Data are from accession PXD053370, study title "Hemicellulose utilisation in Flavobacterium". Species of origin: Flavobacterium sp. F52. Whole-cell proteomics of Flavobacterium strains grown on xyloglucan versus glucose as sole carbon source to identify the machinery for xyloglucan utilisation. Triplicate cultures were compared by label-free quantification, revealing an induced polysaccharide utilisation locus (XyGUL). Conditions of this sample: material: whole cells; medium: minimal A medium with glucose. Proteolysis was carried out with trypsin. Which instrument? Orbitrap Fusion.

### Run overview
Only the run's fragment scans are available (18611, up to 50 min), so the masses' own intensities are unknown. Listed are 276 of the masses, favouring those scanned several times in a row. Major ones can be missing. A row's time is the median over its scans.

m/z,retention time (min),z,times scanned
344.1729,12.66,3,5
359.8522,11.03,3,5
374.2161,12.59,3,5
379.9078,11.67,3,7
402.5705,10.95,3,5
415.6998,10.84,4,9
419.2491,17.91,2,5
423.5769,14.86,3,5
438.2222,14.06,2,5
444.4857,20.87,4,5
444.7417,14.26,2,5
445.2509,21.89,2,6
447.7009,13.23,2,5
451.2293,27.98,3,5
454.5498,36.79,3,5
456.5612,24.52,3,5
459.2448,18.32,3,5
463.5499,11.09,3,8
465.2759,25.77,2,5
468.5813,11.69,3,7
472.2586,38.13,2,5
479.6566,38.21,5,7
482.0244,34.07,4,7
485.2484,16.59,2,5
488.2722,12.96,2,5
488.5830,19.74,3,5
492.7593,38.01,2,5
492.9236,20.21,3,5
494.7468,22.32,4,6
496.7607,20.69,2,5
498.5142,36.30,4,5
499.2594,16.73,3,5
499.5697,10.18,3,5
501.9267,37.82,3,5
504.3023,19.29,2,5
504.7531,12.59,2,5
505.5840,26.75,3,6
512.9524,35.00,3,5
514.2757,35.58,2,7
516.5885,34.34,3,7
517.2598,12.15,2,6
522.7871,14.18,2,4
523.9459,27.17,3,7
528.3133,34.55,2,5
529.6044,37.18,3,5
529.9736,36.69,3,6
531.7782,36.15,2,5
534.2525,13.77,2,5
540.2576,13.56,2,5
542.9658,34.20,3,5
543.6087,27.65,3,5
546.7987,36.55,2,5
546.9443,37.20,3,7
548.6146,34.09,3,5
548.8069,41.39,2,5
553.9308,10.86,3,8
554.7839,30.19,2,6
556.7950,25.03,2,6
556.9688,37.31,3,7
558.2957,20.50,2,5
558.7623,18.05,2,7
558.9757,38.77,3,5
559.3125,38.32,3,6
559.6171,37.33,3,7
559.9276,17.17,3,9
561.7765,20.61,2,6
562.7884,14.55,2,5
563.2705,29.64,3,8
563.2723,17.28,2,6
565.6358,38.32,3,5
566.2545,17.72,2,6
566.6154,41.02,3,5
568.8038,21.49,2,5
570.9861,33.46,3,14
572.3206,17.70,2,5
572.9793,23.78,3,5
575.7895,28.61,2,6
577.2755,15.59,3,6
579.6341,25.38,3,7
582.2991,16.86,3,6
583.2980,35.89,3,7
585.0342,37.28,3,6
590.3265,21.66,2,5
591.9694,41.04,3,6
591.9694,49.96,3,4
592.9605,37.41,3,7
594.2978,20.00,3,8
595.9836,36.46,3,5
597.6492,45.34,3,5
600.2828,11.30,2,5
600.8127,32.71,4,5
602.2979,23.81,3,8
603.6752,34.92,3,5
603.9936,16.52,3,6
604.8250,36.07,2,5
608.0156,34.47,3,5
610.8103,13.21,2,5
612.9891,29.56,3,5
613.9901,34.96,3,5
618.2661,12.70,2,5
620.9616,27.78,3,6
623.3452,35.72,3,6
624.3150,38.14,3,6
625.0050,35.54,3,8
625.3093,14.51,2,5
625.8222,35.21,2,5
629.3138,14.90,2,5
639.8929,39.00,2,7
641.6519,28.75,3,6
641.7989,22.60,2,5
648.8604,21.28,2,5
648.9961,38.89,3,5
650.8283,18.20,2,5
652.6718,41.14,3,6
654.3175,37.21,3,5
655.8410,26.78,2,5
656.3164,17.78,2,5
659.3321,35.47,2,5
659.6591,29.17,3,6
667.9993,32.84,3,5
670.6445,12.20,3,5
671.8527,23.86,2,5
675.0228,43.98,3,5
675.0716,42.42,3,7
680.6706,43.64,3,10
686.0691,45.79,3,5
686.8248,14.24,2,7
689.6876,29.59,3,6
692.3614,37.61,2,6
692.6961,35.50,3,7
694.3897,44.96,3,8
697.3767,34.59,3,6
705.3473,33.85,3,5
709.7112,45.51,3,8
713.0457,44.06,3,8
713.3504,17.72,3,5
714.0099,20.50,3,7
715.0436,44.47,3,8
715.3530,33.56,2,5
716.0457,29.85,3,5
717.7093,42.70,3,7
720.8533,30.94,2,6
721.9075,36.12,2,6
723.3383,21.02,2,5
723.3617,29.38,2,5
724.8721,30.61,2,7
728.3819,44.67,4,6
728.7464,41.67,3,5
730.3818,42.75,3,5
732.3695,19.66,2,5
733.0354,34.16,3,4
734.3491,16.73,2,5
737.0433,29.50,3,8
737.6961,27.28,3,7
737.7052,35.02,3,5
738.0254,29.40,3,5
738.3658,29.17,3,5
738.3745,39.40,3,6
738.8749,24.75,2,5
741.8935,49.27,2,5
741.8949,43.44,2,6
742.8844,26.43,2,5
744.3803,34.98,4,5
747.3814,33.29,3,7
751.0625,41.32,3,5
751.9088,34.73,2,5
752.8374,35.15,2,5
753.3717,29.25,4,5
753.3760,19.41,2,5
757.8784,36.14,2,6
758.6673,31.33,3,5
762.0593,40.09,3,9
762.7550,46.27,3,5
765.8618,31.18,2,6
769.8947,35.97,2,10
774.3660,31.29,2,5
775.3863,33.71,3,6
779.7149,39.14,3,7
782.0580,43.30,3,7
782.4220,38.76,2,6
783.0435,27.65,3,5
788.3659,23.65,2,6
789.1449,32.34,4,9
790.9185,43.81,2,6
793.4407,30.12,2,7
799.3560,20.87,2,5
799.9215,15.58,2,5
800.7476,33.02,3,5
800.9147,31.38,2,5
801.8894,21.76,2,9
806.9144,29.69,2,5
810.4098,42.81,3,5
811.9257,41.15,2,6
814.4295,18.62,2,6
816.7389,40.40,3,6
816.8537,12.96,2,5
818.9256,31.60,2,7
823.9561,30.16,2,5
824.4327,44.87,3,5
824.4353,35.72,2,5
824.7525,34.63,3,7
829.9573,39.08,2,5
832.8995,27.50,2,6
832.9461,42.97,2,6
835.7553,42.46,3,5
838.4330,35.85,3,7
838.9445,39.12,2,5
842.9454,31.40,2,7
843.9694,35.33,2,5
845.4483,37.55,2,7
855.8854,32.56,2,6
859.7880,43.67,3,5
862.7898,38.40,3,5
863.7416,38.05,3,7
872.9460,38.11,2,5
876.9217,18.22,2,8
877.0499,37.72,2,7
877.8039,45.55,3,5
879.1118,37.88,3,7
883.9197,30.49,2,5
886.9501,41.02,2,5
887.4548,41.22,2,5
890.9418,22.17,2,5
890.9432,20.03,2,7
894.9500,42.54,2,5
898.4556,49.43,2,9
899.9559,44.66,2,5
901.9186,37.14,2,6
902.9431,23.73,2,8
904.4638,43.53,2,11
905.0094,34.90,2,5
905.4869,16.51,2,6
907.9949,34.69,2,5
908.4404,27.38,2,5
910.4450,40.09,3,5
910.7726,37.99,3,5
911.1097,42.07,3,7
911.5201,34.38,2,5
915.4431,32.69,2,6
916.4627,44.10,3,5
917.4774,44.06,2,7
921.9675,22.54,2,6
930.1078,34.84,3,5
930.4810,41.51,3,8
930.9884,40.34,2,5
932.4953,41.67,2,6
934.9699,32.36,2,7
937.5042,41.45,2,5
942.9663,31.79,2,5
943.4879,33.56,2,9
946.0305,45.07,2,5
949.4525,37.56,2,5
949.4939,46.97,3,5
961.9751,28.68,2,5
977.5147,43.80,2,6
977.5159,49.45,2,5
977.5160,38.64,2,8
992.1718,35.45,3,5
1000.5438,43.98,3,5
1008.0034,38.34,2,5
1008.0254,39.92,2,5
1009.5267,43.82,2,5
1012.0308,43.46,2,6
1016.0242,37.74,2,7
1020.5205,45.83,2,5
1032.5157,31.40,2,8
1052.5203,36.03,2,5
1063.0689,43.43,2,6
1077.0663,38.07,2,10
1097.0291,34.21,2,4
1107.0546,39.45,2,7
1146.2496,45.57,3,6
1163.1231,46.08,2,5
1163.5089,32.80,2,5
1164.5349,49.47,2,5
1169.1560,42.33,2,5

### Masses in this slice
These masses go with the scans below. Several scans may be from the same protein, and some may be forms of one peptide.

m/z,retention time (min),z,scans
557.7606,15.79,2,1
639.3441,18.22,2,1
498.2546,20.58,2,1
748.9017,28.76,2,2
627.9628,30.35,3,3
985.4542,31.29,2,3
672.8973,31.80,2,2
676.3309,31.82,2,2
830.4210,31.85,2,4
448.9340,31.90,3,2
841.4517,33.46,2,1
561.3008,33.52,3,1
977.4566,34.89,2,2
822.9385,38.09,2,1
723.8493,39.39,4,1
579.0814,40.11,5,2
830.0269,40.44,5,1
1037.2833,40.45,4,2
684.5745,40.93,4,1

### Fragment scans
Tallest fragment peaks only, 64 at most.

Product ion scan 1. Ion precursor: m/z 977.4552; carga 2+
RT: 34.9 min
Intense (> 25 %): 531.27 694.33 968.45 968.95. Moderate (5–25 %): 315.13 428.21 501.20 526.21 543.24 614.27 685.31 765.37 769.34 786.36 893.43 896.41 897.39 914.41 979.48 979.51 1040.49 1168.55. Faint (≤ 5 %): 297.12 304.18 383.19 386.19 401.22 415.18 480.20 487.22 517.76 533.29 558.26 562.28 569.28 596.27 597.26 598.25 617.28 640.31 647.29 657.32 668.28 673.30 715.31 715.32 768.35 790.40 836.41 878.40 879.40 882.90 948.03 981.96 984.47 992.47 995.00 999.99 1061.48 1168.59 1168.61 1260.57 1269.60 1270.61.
Identified fragments:
531.27 y5+
968.95 parent-H2O++ iso1
968.45 parent-H2O++
694.33 y6+
1040.49 y10+
765.37 y7+
893.43 y9+
896.41 b9-H2O+
315.13 b3+
914.41 b9+
786.36 b8+
897.39 b9-NH3+
1168.55 y11+
297.12 b3-H2O+
1061.48 b10+
1260.57 b13+
836.41 y8+
768.35 b8-H2O+
ID: QADTDAAIQFGAAYPMGAR
Probability correct: 90%
Protein: Glycine C-acetyltransferase (BB050_00222, A0AAC9GGL0, Flavobacterium anhuiense)

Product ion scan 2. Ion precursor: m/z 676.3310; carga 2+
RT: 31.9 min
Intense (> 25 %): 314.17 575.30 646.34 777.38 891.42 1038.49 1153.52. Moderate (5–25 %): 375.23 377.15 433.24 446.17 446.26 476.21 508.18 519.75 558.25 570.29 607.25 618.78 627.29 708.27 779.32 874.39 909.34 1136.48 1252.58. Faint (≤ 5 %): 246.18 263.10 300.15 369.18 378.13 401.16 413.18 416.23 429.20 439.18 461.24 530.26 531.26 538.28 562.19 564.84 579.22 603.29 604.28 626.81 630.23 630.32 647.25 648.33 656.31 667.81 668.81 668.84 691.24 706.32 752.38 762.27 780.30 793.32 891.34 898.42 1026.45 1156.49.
Identified fragments:
1153.52 y10+
646.34 y6+
891.42 y8+
777.38 y7+
1038.49 y9+
575.30 y5+
314.17 b3+
446.26 y4+
433.24 a4+
476.21 internal-VDFN
377.15 internal-DFN
375.23 y3+
874.39 y8-NH3+
1252.58 y11+
519.75 y9++
558.25 b5-NH3+
1136.48 y10-NH3+
667.81 parent-NH3++
706.32 b6+
246.18 y2+
429.20 internal-EAEV
263.10 internal-DF
461.24 b4+
ID: VVDFNMAEAEVK
Probability correct: 99%
Protein: Acetate--CoA ligase (acsA, A0AAC9GJP7, Flavobacterium anhuiense)

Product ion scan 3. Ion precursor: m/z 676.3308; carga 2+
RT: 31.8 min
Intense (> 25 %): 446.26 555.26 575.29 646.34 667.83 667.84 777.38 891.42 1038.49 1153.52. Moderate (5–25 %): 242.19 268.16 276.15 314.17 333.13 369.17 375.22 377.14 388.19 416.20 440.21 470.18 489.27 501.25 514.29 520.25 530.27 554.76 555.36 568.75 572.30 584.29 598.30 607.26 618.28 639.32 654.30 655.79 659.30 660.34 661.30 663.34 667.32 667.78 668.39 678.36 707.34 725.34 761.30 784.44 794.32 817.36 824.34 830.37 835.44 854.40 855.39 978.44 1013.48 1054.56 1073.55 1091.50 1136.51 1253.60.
The same precursor as scan 2 and at about the same time. Shared peaks include that scan's b3+, y3+, y4+, y6+, y7+, y8+, y9+ and y10+.
Identified fragments:
1153.52 y10+
646.34 y6+
891.42 y8+
777.38 y7+
1038.49 y9+
446.26 y4+
667.32 parent-H2O++
314.17 b3+
377.14 internal-DFN
568.75 y10-NH3++
375.22 y3+
618.28 y11-NH3++
ID: VVDFNMAEAEVK
Probability correct: 99%
Protein: Acetate--CoA ligase (acsA, A0AAC9GJP7, Flavobacterium anhuiense)

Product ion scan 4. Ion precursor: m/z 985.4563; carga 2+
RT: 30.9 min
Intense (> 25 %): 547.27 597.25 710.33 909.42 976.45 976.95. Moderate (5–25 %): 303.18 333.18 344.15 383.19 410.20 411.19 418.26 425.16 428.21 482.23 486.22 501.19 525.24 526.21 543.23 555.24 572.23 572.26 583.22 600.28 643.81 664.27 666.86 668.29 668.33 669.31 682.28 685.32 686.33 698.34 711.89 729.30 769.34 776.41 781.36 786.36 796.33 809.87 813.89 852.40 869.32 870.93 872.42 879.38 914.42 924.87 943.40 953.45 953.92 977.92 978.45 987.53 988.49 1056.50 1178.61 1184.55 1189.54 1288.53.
Relative to scan 1, this peptide measures about 16.00 Da heavier. Recurring here: scan 1's b8+ and b9+. Shifted by that mass: scan 1's y5+ to 547.27, y6+ to 710.33, y7+ to 781.36, y8+ to 852.40, y9+ to 909.42.
Identified fragments:
547.27 y5+
976.95 parent-NH3++
710.33 y6+
976.45 parent-H2O++
909.42 y9+
1056.50 y10+
781.36 y7+
1184.55 y11+
914.42 b9+
953.45 parent-CH4SO++
852.40 y8+
769.34 b8-NH3+
303.18 y3+
786.36 b8+
1189.54 b12+
ID: QADTDAAIQFGAAYPM(ox)GAR
Probability correct: 90%
Protein: Glycine C-acetyltransferase (BB050_00222, A0AAC9GGL0, Flavobacterium anhuiense)

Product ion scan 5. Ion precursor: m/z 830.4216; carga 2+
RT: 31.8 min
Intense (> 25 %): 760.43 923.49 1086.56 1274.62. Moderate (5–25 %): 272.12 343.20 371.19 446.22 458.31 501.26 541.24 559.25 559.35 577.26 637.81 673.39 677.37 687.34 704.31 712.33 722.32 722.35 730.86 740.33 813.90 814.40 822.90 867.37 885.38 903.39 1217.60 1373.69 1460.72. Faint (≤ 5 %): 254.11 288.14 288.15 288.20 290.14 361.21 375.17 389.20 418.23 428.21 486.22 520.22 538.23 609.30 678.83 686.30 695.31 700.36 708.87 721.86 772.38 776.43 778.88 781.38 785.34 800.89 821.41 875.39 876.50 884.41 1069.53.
Identified fragments:
677.37 y6+
867.37 b8-NH3+
776.43 y7+
708.87 y13++
486.22 b4+
821.41 parent-H2O++
884.41 b8+
785.34 b7+
700.36 y13-NH3++
ID: NEIEGNQVVGSLC(cam)IK
Probability correct: 90%
Protein: Acetate--CoA ligase (acsA, A0AAC9GJP7, Flavobacterium anhuiense)

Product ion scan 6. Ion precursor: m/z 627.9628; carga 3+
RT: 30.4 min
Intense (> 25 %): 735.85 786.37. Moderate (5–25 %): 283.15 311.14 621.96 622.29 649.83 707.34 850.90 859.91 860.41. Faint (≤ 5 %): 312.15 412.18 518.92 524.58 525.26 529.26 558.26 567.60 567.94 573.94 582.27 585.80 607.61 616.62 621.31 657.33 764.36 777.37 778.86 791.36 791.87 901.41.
Identified fragments:
786.37 y6+
735.85 y13++
860.41 y15++ iso1
859.91 y15++
283.15 a2+
622.29 parent-NH3+++
649.83 y11++
621.96 parent-H2O+++
311.14 b2+
707.34 y12++
850.90 y15-H2O++
777.37 y14-H2O++
585.80 y9++
558.26 y4+
657.33 y5+
621.31 y10++
412.18 b3+
524.58 y14+++
529.26 y8++
901.41 y7+
ID: YFTGDGALRDEVGYYR
Probability correct: 99%
Protein: Acetate--CoA ligase (acsA, A0AAC9GJP7, Flavobacterium anhuiense)

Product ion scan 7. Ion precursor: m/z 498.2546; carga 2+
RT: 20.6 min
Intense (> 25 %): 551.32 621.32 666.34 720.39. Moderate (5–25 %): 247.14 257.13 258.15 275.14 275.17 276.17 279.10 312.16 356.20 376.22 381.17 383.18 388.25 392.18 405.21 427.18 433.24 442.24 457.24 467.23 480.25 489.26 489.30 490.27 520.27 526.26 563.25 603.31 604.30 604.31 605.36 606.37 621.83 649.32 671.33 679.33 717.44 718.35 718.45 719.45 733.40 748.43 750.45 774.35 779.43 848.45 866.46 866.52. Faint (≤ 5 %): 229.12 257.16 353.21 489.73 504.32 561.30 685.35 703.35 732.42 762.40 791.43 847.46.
Identified fragments:
666.34 y5+
551.32 y4+
779.43 y6+
427.18 b4-H2O+
275.17 y2+
388.25 y3+
866.46 y7+
258.15 y2-NH3+
392.18 internal-LDY
649.32 y5-NH3+
489.26 parent-H2O++
312.16 b3-H2O+
848.45 y7-H2O+
405.21 internal-YIQ
257.16 y2-H2O+
489.73 parent-NH3++
762.40 y6-NH3+
ID: ESLDYIQK
Probability correct: 99%
Protein: Acetate--CoA ligase (acsA, A0AAC9GJP7, Flavobacterium anhuiense)

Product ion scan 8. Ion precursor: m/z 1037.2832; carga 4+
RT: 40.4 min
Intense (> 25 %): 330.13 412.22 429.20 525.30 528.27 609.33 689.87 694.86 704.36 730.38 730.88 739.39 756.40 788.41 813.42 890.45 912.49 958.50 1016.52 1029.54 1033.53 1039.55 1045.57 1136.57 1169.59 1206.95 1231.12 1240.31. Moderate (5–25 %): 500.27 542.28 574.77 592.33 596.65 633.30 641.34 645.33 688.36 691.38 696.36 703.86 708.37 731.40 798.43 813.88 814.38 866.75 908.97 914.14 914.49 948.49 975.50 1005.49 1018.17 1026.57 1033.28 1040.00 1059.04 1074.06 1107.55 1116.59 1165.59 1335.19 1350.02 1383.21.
Identified fragments:
813.42 y7+
730.88 b15-NH3++
912.49 y8+
890.45 y25+++
730.38 b15-H2O++
609.33 y5+
429.20 b4+
739.39 b15++
330.13 b3+
694.86 b14-H2O++
528.27 b5+
1206.95 y35+++
756.40 y6+
1335.19 y25++
914.14 y26+++
641.34 b6+
703.86 b14++
1165.59 y22++
592.33 y11++
596.65 y17+++
908.97 b18++
ID: VDDVVIVSGHNLGTAPIEDAINEHPAVAESAIVGFPHDIK
Probability correct: 90%
Protein: Acetate--CoA ligase (acsA, A0AAC9GJP7, Flavobacterium anhuiense)

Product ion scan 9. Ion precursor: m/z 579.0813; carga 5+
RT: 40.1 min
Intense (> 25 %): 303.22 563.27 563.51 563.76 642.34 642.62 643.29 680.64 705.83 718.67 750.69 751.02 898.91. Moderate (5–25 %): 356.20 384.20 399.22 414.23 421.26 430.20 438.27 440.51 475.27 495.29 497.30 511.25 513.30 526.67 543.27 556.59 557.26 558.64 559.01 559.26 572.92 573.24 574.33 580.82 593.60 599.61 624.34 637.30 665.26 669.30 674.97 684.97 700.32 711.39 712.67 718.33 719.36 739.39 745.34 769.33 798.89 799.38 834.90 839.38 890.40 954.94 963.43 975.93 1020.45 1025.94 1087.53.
Identified fragments:
751.02 y18+++ iso1
680.64 y16+++
750.69 y18+++
303.22 y2+
642.34 b7+
898.91 y14++
718.67 y17+++ iso1
642.62 y15+++
705.83 y11++
574.33 y5+
356.20 y6++
438.27 b5-H2O+
475.27 y4+
711.39 y6+
1020.45 y16++
556.59 y13+++
513.30 b6+
1087.53 y9+
718.33 y17+++
890.40 y14-NH3++
739.39 b8+
637.30 y10++
495.29 b6-H2O+
599.61 y14+++
963.43 y15++
624.34 b7-H2O+
798.89 y12++
954.94 y15-NH3++
ID: VIGSVGEPINEEAWHWFNDHVGDKR
Probability correct: 99%
Protein: Acetate--CoA ligase (acsA, A0AAC9GJP7, Flavobacterium anhuiense)

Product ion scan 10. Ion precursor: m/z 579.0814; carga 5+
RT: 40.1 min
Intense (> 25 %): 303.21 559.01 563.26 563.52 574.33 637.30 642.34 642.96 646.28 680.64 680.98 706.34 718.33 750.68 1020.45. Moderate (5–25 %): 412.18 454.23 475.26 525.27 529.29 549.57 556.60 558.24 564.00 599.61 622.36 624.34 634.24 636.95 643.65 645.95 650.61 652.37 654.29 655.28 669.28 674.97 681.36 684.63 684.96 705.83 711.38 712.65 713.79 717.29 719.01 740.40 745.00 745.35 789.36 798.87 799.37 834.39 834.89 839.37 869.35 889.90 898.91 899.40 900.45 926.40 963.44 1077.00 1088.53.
The same precursor as scan 9 and at about the same time. The peaks in common include scan 9's y13+++, y14++, y14+++, y15++, y16++, y16+++, y17+++ and y18+++.
Identified fragments:
680.64 y16+++
750.68 y18+++
303.21 y2+
574.33 y5+
1020.45 y16++
637.30 y10++
718.33 y17+++
642.34 b7+
963.44 y15++
556.60 y13+++
599.61 y14+++
624.34 b7-H2O+
834.89 y13++ iso1
475.26 y4+
711.38 y6+
898.91 y14++
799.37 y12++ iso1
454.23 internal-EPIN
834.39 y13++
889.90 y14-H2O++
798.87 y12++
705.83 y11++
1077.00 y17++
ID: VIGSVGEPINEEAWHWFNDHVGDKR
Probability correct: 99%
Protein: Acetate--CoA ligase (acsA, A0AAC9GJP7, Flavobacterium anhuiense)

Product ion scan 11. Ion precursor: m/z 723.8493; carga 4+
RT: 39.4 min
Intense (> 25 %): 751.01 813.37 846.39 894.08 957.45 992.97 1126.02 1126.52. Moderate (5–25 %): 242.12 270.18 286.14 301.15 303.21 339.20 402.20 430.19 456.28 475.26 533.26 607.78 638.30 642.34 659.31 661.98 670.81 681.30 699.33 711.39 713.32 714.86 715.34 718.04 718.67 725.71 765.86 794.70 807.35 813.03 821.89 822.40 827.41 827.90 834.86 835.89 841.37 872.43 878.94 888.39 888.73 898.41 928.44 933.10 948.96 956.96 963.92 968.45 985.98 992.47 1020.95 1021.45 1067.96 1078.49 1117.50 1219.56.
Relative to scan 10, the neutral mass is about 1.00 Da heavier. Shared peaks include scan 10's b7+, y2+, y4+ and y6+. Shifted by that mass, divided by the ion's charge: that scan's y15++ to 963.92, y16++ to 1020.95, y17+++ to 718.67, y18+++ to 751.01.
Identified fragments:
1126.52 y18++ iso1
751.01 y18+++
1126.02 y18++
813.37 y20+++ iso1
894.08 y23+++
1021.45 y16++ iso1
339.20 b4-H2O+
303.21 y2+
456.28 b5+
813.03 y20+++
963.92 y15++
642.34 b7+
1020.95 y16++
718.67 y17+++
286.14 internal-VGE
533.26 y12+++
670.81 y23++++
270.18 b3+
1117.50 y18-NH3++
475.26 y4+
711.39 y6+
301.15 internal-GDK
ID: VIGSVGEPINEEAWHWFN(deam)DHVGDKR
Probability correct: 65%
Not ruled out: VIGSVGEPIN(deam)EEAWHWFNDHVGDKR (confidence 10%); something unlisted (confidence 25%)
Protein: Acetate--CoA ligase (acsA, A0AAC9GJP7, Flavobacterium anhuiense), if the peptide is right

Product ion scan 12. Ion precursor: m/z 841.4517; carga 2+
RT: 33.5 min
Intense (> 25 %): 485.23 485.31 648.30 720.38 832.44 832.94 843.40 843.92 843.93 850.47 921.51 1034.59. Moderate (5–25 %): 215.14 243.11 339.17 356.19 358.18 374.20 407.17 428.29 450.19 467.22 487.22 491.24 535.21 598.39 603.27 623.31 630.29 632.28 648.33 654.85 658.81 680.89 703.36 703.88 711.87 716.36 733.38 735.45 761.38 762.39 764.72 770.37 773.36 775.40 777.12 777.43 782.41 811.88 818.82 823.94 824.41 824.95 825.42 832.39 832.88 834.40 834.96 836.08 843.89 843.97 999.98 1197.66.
Identified fragments:
832.94 parent-NH3++
832.44 parent-H2O++
720.38 y13++
921.51 y9+
485.31 y5+
648.30 b5+
1034.59 y10+
850.47 y8+
485.23 b4+
215.14 a2+
630.29 b5-H2O+
1197.66 y11+
356.19 internal-INQ
598.39 y6+
735.45 y7+
654.85 y12-NH3++
711.87 y13-NH3++
467.22 b4-H2O+
339.17 b3-H2O+
733.38 a6+
428.29 y4+
761.38 b6+
ID: EINQYIADHIGPIAK
Probability correct: 99%
Protein: Acetate--CoA ligase (acsA, A0AAC9GJP7, Flavobacterium anhuiense)

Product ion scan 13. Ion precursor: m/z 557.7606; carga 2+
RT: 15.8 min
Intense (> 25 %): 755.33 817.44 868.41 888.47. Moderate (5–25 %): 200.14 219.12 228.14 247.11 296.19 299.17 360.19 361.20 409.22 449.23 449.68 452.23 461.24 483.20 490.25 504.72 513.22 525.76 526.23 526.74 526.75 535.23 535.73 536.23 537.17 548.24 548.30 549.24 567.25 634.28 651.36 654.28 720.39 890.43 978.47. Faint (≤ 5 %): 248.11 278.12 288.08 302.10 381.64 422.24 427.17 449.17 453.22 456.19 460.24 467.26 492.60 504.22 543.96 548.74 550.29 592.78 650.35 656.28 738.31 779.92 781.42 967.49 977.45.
Identified fragments:
755.33 y7+
868.41 y8+
654.28 y6+
452.23 y4+
219.12 a2+
525.76 parent-CH4SO++
360.19 b3+
247.11 b2+
567.25 y5+
296.19 b3-CH4SO+
549.24 parent-NH3++
461.24 b4+
967.49 y9+
738.31 y7-NH3+
ID: M(ox)VITSDGGYR
Probability correct: 99%
Protein: Acetate--CoA ligase (acsA, A0AAC9GJP7, Flavobacterium anhuiense)
Probable second peptide in the scan: NIAPASVTGTGK, 2+, precursor 558.30. Ions: b3+ 299.17, b5+ 467.26, y8+ 720.39, y9+ 817.44, y10+ 888.47

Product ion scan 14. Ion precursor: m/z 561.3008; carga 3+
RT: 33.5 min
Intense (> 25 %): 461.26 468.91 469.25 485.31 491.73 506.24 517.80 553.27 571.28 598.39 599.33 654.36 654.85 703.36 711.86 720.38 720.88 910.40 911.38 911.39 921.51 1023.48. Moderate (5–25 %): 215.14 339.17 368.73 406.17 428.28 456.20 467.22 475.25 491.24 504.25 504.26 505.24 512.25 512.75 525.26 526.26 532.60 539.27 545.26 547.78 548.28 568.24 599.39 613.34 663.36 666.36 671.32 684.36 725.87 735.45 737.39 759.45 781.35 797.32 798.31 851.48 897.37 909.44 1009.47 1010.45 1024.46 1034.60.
The same neutral mass as scan 12, at another charge and at about the same time. Shared peaks include that scan's y4+, y5+, y6+, y7+, y9+, y10+ and y13++.
Identified fragments:
599.33 y11++
720.88 y13++ iso1
461.26 y9++
720.38 y13++
654.85 y12-NH3++
485.31 y5+
921.51 y9+
517.80 y10++
598.39 y6+
711.86 y13-NH3++
654.36 y12-H2O++
406.17 internal-NQY
735.45 y7+
1034.60 y10+
215.14 a2+
467.22 b4-H2O+
428.28 y4+
663.36 y12++
339.17 b3-H2O+
ID: EINQYIADHIGPIAK
Probability correct: 99%
Protein: Acetate--CoA ligase (acsA, A0AAC9GJP7, Flavobacterium anhuiense)

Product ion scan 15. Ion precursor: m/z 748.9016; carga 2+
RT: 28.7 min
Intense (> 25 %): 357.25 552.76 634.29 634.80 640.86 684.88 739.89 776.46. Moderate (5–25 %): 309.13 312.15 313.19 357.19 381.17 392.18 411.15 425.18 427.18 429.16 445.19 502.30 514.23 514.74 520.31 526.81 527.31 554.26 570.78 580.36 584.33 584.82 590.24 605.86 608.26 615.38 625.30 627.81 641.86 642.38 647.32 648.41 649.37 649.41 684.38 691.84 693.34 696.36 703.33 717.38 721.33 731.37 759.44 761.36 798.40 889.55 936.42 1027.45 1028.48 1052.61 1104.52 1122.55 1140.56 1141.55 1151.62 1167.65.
Against scan 7, the neutral mass is about 501.29 Da heavier. Shifted by that mass: scan 7's y2+ to 776.46 (y6+ here), y3+ to 889.55 (y7+ here), y4+ to 1052.61 (y8+ here), y5+ to 1167.65 (y9+ here).
Identified fragments:
739.89 parent-H2O++
776.46 y6+
357.25 y3+
640.86 y10++
520.31 y4+
427.18 b4-H2O+
684.38 y11++
889.55 y7+
590.24 b5-H2O+
648.41 y5+
1140.56 b9+
570.78 b9++
1052.61 y8+
502.30 y4-H2O+
721.33 b6+
445.19 b4+
759.44 y6-NH3+
703.33 b6-H2O+
608.26 b5+
1122.55 b9-H2O+
1167.65 y9+
526.81 y8++
693.34 a6+
584.33 y9++
312.15 b3-H2O+
ID: ESLDYIQKYPLK
Probability correct: 99%
Protein: Acetate--CoA ligase (acsA, A0AAC9GJP7, Flavobacterium anhuiense)

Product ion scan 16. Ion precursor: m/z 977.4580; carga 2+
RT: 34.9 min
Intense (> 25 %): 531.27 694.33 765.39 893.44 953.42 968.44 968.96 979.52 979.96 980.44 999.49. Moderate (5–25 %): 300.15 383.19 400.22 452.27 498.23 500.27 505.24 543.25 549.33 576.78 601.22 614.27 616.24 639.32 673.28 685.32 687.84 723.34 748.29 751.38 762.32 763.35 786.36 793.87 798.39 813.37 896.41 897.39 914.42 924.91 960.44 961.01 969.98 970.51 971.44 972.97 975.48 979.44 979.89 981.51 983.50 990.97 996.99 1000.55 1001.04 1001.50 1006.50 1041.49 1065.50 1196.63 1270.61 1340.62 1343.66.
The same precursor as scan 1 and at about the same time. The peaks in common include that scan's b8+, b9+, y5+ and y6+.
Identified fragments:
531.27 y5+
694.33 y6+
968.44 parent-H2O++
897.39 b9-NH3+
786.36 b8+
673.28 b7+
896.41 b9-H2O+
914.42 b9+
ID: QADTDAAIQFGAAYPMGAR
Probability correct: 90%
Protein: Glycine C-acetyltransferase (BB050_00222, A0AAC9GGL0, Flavobacterium anhuiense)

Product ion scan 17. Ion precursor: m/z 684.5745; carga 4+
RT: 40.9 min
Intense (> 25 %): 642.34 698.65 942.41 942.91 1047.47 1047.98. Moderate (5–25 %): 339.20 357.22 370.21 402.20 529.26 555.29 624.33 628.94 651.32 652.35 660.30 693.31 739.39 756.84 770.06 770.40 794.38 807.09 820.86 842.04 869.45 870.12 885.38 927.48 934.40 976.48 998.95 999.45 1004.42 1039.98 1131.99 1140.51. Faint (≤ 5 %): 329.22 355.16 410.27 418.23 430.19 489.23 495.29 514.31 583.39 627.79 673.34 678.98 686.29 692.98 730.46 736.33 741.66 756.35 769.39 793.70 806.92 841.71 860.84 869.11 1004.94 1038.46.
Compared with scan 9, this peptide measures about 156.10 Da lighter. Shared peaks include scan 9's b7+ and b8+. Moved by the same mass, divided by the ion's charge: that scan's y5+ to 418.23 (y4+ here), y6+ to 555.29 (y5+ here), y11++ to 627.79 (y10++ here), y14++ to 820.86 (y13++ here), y15++ to 885.38 (y14++ here).
Identified fragments:
1047.98 y17++ iso1
1047.47 y17++
942.91 y15++ iso1
698.65 y17+++
942.41 y15++
642.34 b7+
1140.51 y19++
999.45 y16++ iso1
339.20 b4-H2O+
739.39 b8+
842.04 y22+++ iso1
820.86 y13++
998.95 y16++
885.38 y14++
357.22 b4+
624.33 b7-H2O+
555.29 y5+
1131.99 y19-NH3++
976.48 b17++
1038.46 y17-H2O++
329.22 a4+
495.29 b6-H2O+
756.35 y12++
627.79 y10++
793.70 y20+++
741.66 y18+++
418.23 y4+
841.71 y22+++
ID: VIGSVGEPINEEAWHWFNDHVGDK
Probability correct: 99%
Protein: Acetate--CoA ligase (acsA, A0AAC9GJP7, Flavobacterium anhuiense)

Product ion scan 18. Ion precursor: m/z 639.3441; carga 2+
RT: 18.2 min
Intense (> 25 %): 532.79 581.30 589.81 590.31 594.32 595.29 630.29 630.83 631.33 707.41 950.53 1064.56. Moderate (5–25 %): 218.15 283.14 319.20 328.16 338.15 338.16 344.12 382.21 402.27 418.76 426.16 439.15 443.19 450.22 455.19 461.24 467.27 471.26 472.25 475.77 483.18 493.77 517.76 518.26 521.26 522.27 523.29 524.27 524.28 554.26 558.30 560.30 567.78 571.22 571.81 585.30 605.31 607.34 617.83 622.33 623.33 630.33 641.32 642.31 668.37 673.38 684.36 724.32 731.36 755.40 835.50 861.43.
Identified fragments:
590.31 y11++ iso1
707.41 y7+
589.81 y11++
594.32 y6+
631.33 parent-NH3++ iso1
581.30 y11-NH3++
532.79 y10++
630.83 parent-NH3++
950.53 y9+
1064.56 y10+
523.29 y5+
755.40 b7+
554.26 b5-NH3+
835.50 y8+
443.19 b4+
684.36 b6+
630.33 parent-H2O++
319.20 y3+
524.28 y10-NH3++
475.77 y9++
328.16 b3+
344.12 internal-NND
426.16 b4-NH3+
218.15 y2+
471.26 internal-NDKL
ID: VNNDKLAGFTAK
Probability correct: 99%

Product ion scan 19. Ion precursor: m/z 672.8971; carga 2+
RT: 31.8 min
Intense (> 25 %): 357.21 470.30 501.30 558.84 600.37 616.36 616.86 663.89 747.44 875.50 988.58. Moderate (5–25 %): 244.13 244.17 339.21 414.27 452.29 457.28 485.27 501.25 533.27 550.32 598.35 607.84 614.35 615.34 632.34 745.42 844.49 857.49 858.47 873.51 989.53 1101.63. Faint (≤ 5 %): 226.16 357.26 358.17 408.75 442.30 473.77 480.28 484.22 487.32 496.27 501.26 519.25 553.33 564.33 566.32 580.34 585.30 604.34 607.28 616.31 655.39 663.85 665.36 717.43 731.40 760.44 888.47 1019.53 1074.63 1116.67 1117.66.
Identified fragments:
875.50 y8+
470.30 b4+
988.58 y9+
747.44 y7+
558.84 y10++
616.86 y11++ iso1
600.37 y6+
357.21 b3+
501.30 y5+
616.36 y11++
663.89 parent-H2O++
452.29 b4-H2O+
244.17 y2+
598.35 b5+
745.42 b6+
844.49 b7+
858.47 y8-NH3+
1101.63 b10+
339.21 b3-H2O+
550.32 y10-NH3++
414.27 y4+
485.27 internal-DKIQ
607.84 y11-NH3++
857.49 y8-H2O+
442.30 a4+
1116.67 y10+
717.43 a6+
580.34 b5-H2O+
ID: LDKIQFVSGLPK
Probability correct: 99%
Protein: Acetate--CoA ligase (acsA, A0AAC9GJP7, Flavobacterium anhuiense)

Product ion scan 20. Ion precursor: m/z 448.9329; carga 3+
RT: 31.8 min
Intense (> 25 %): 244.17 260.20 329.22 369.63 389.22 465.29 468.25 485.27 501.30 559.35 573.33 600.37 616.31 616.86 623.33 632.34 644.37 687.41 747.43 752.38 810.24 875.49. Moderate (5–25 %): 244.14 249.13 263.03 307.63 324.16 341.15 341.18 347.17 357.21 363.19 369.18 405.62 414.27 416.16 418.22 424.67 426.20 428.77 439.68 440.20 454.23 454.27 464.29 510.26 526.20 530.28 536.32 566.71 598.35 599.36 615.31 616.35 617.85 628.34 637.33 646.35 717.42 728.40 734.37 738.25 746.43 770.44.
The same neutral mass as scan 19, in a different charge state and at about the same time. Shared peaks include that scan's b5+, y2+, y4+, y5+, y6+, y7+, y8+ and y11++.
Identified fragments:
501.30 y5+
600.37 y6+
244.17 y2+
485.27 internal-DKIQ
875.49 y8+
389.22 internal-IQF
747.43 y7+
329.22 a3+
598.35 b5+
728.40 b6-NH3+
357.21 b3+
616.35 y11++
414.27 y4+
ID: LDKIQFVSGLPK
Probability correct: 99%
Protein: Acetate--CoA ligase (acsA, A0AAC9GJP7, Flavobacterium anhuiense)

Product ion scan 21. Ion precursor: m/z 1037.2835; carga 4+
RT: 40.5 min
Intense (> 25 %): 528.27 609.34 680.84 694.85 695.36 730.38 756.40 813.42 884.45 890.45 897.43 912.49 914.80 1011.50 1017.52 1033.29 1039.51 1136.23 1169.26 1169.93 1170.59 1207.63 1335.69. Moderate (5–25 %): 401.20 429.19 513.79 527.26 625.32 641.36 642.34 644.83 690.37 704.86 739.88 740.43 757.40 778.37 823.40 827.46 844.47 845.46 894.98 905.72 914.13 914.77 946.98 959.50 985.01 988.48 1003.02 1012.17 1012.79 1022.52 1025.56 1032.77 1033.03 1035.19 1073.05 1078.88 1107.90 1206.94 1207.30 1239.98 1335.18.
The same precursor as scan 8 and at about the same time. The peaks in common include scan 8's y5+, y6+, y7+, y8+, y25++, y25+++, y26+++ and y35+++.
Identified fragments:
813.42 y7+
890.45 y25+++
912.49 y8+
1335.69 y25++ iso1
609.34 y5+
730.38 b15-H2O++
528.27 b5+
756.40 y6+
695.36 b14-NH3++
1136.23 y33+++
1169.26 y34+++
694.85 b14-H2O++
1017.52 b30+++
988.48 b29+++
1335.18 y25++
1239.98 y36+++
641.36 b6+
1033.03 parent-NH3++++
1078.88 b32+++
740.43 b7+
827.46 b8+
429.19 b4+
844.47 b17++
1025.56 y9+
1032.77 parent-H2O++++
1206.94 y35+++
401.20 a4+
644.83 b13-NH3++
914.13 y26+++
ID: VDDVVIVSGHNLGTAPIEDAINEHPAVAESAIVGFPHDIK
Probability correct: 90%
Protein: Acetate--CoA ligase (acsA, A0AAC9GJP7, Flavobacterium anhuiense)

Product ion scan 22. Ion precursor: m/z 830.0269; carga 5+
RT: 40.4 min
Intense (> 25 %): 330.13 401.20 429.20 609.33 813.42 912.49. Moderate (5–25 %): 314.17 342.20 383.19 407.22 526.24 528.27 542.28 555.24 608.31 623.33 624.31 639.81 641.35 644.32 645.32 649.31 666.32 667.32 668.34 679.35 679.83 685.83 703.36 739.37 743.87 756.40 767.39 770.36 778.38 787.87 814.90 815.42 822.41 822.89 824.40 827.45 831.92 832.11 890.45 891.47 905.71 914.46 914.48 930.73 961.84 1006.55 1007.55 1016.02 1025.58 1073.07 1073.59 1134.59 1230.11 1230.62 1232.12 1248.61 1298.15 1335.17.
The same neutral mass as scan 8, at another charge and at about the same time. Recurring here: scan 8's b5+, b6+, y5+, y6+, y7+, y8+, y25++ and y25+++.
Identified fragments:
813.42 y7+
330.13 b3+
609.33 y5+
912.49 y8+
429.20 b4+
401.20 a4+
528.27 b5+
890.45 y25+++
641.35 b6+
1025.58 y9+
1335.17 y25++
756.40 y6+
314.17 internal-DVV
1230.11 y23++
1248.61 b24++
827.45 b8+
739.37 y6-NH3+
1016.02 y19++
407.22 y7++
ID: VDDVVIVSGHNLGTAPIEDAINEHPAVAESAIVGFPHDIK
Probability correct: 90%
Protein: Acetate--CoA ligase (acsA, A0AAC9GJP7, Flavobacterium anhuiense)

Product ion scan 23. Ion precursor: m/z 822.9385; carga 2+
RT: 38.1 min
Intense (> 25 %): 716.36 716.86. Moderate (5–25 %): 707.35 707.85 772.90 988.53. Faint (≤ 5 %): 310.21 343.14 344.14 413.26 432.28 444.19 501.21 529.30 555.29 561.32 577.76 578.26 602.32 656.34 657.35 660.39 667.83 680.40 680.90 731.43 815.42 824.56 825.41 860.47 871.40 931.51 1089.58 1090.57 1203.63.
Identified fragments: no assignments
ID: no confident match
Part of the spectrum fits: VLPMNTGAEAVETALK, 2+, precursor 822.44. Ions: b3+ 310.21, y4+ 432.28, y5+ 561.32, b6+ 656.34, y6+ 660.39, y7+ 731.43, y8+ 860.47, y9+ 931.51, y10+ 988.53, y11+ 1089.58, y12+ 1203.63

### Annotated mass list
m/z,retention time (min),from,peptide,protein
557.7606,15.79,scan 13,M(ox)VITSDGGYR,acsA
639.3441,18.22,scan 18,VNNDKLAGFTAK,-
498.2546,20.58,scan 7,ESLDYIQK,acsA
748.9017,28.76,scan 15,ESLDYIQKYPLK,acsA
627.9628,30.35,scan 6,YFTGDGALRDEVGYYR,acsA
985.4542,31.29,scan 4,QADTDAAIQFGAAYPM(ox)GAR,Glycine C-acetyltransferase (A0AAC9GGL0)
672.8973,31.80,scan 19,LDKIQFVSGLPK,acsA
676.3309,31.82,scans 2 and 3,VVDFNMAEAEVK,acsA
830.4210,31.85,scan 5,NEIEGNQVVGSLC(cam)IK,acsA
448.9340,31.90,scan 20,LDKIQFVSGLPK,acsA
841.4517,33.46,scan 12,EINQYIADHIGPIAK,acsA
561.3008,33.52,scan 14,EINQYIADHIGPIAK,acsA
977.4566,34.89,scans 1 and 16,QADTDAAIQFGAAYPMGAR,Glycine C-acetyltransferase (A0AAC9GGL0)
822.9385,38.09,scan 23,not assigned,-
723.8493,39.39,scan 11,VIGSVGEPINEEAWHWFN(deam)DHVGDKR (uncertain),"acsA, if the peptide is right"
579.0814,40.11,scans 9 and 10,VIGSVGEPINEEAWHWFNDHVGDKR,acsA
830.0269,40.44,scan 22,VDDVVIVSGHNLGTAPIEDAINEHPAVAESAIVGFPHDIK,acsA
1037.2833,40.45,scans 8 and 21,VDDVVIVSGHNLGTAPIEDAINEHPAVAESAIVGFPHDIK,acsA
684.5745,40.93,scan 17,VIGSVGEPINEEAWHWFNDHVGDK,acsA

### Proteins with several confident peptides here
- Scans 2, 3, 5, 6, 7, 8, 9, 10, 12, 13, 14, 15, 17, 19, 20, 21 and 22: 11 peptides of Acetate--CoA ligase (acsA, A0AAC9GJP7, Flavobacterium anhuiense). These scans cover residues 44-55, 170-179, 353-364, 368-392, 440-454, 483-498, 503-542 and 567-593 of its 636 residues. Scan 11 may belong here too.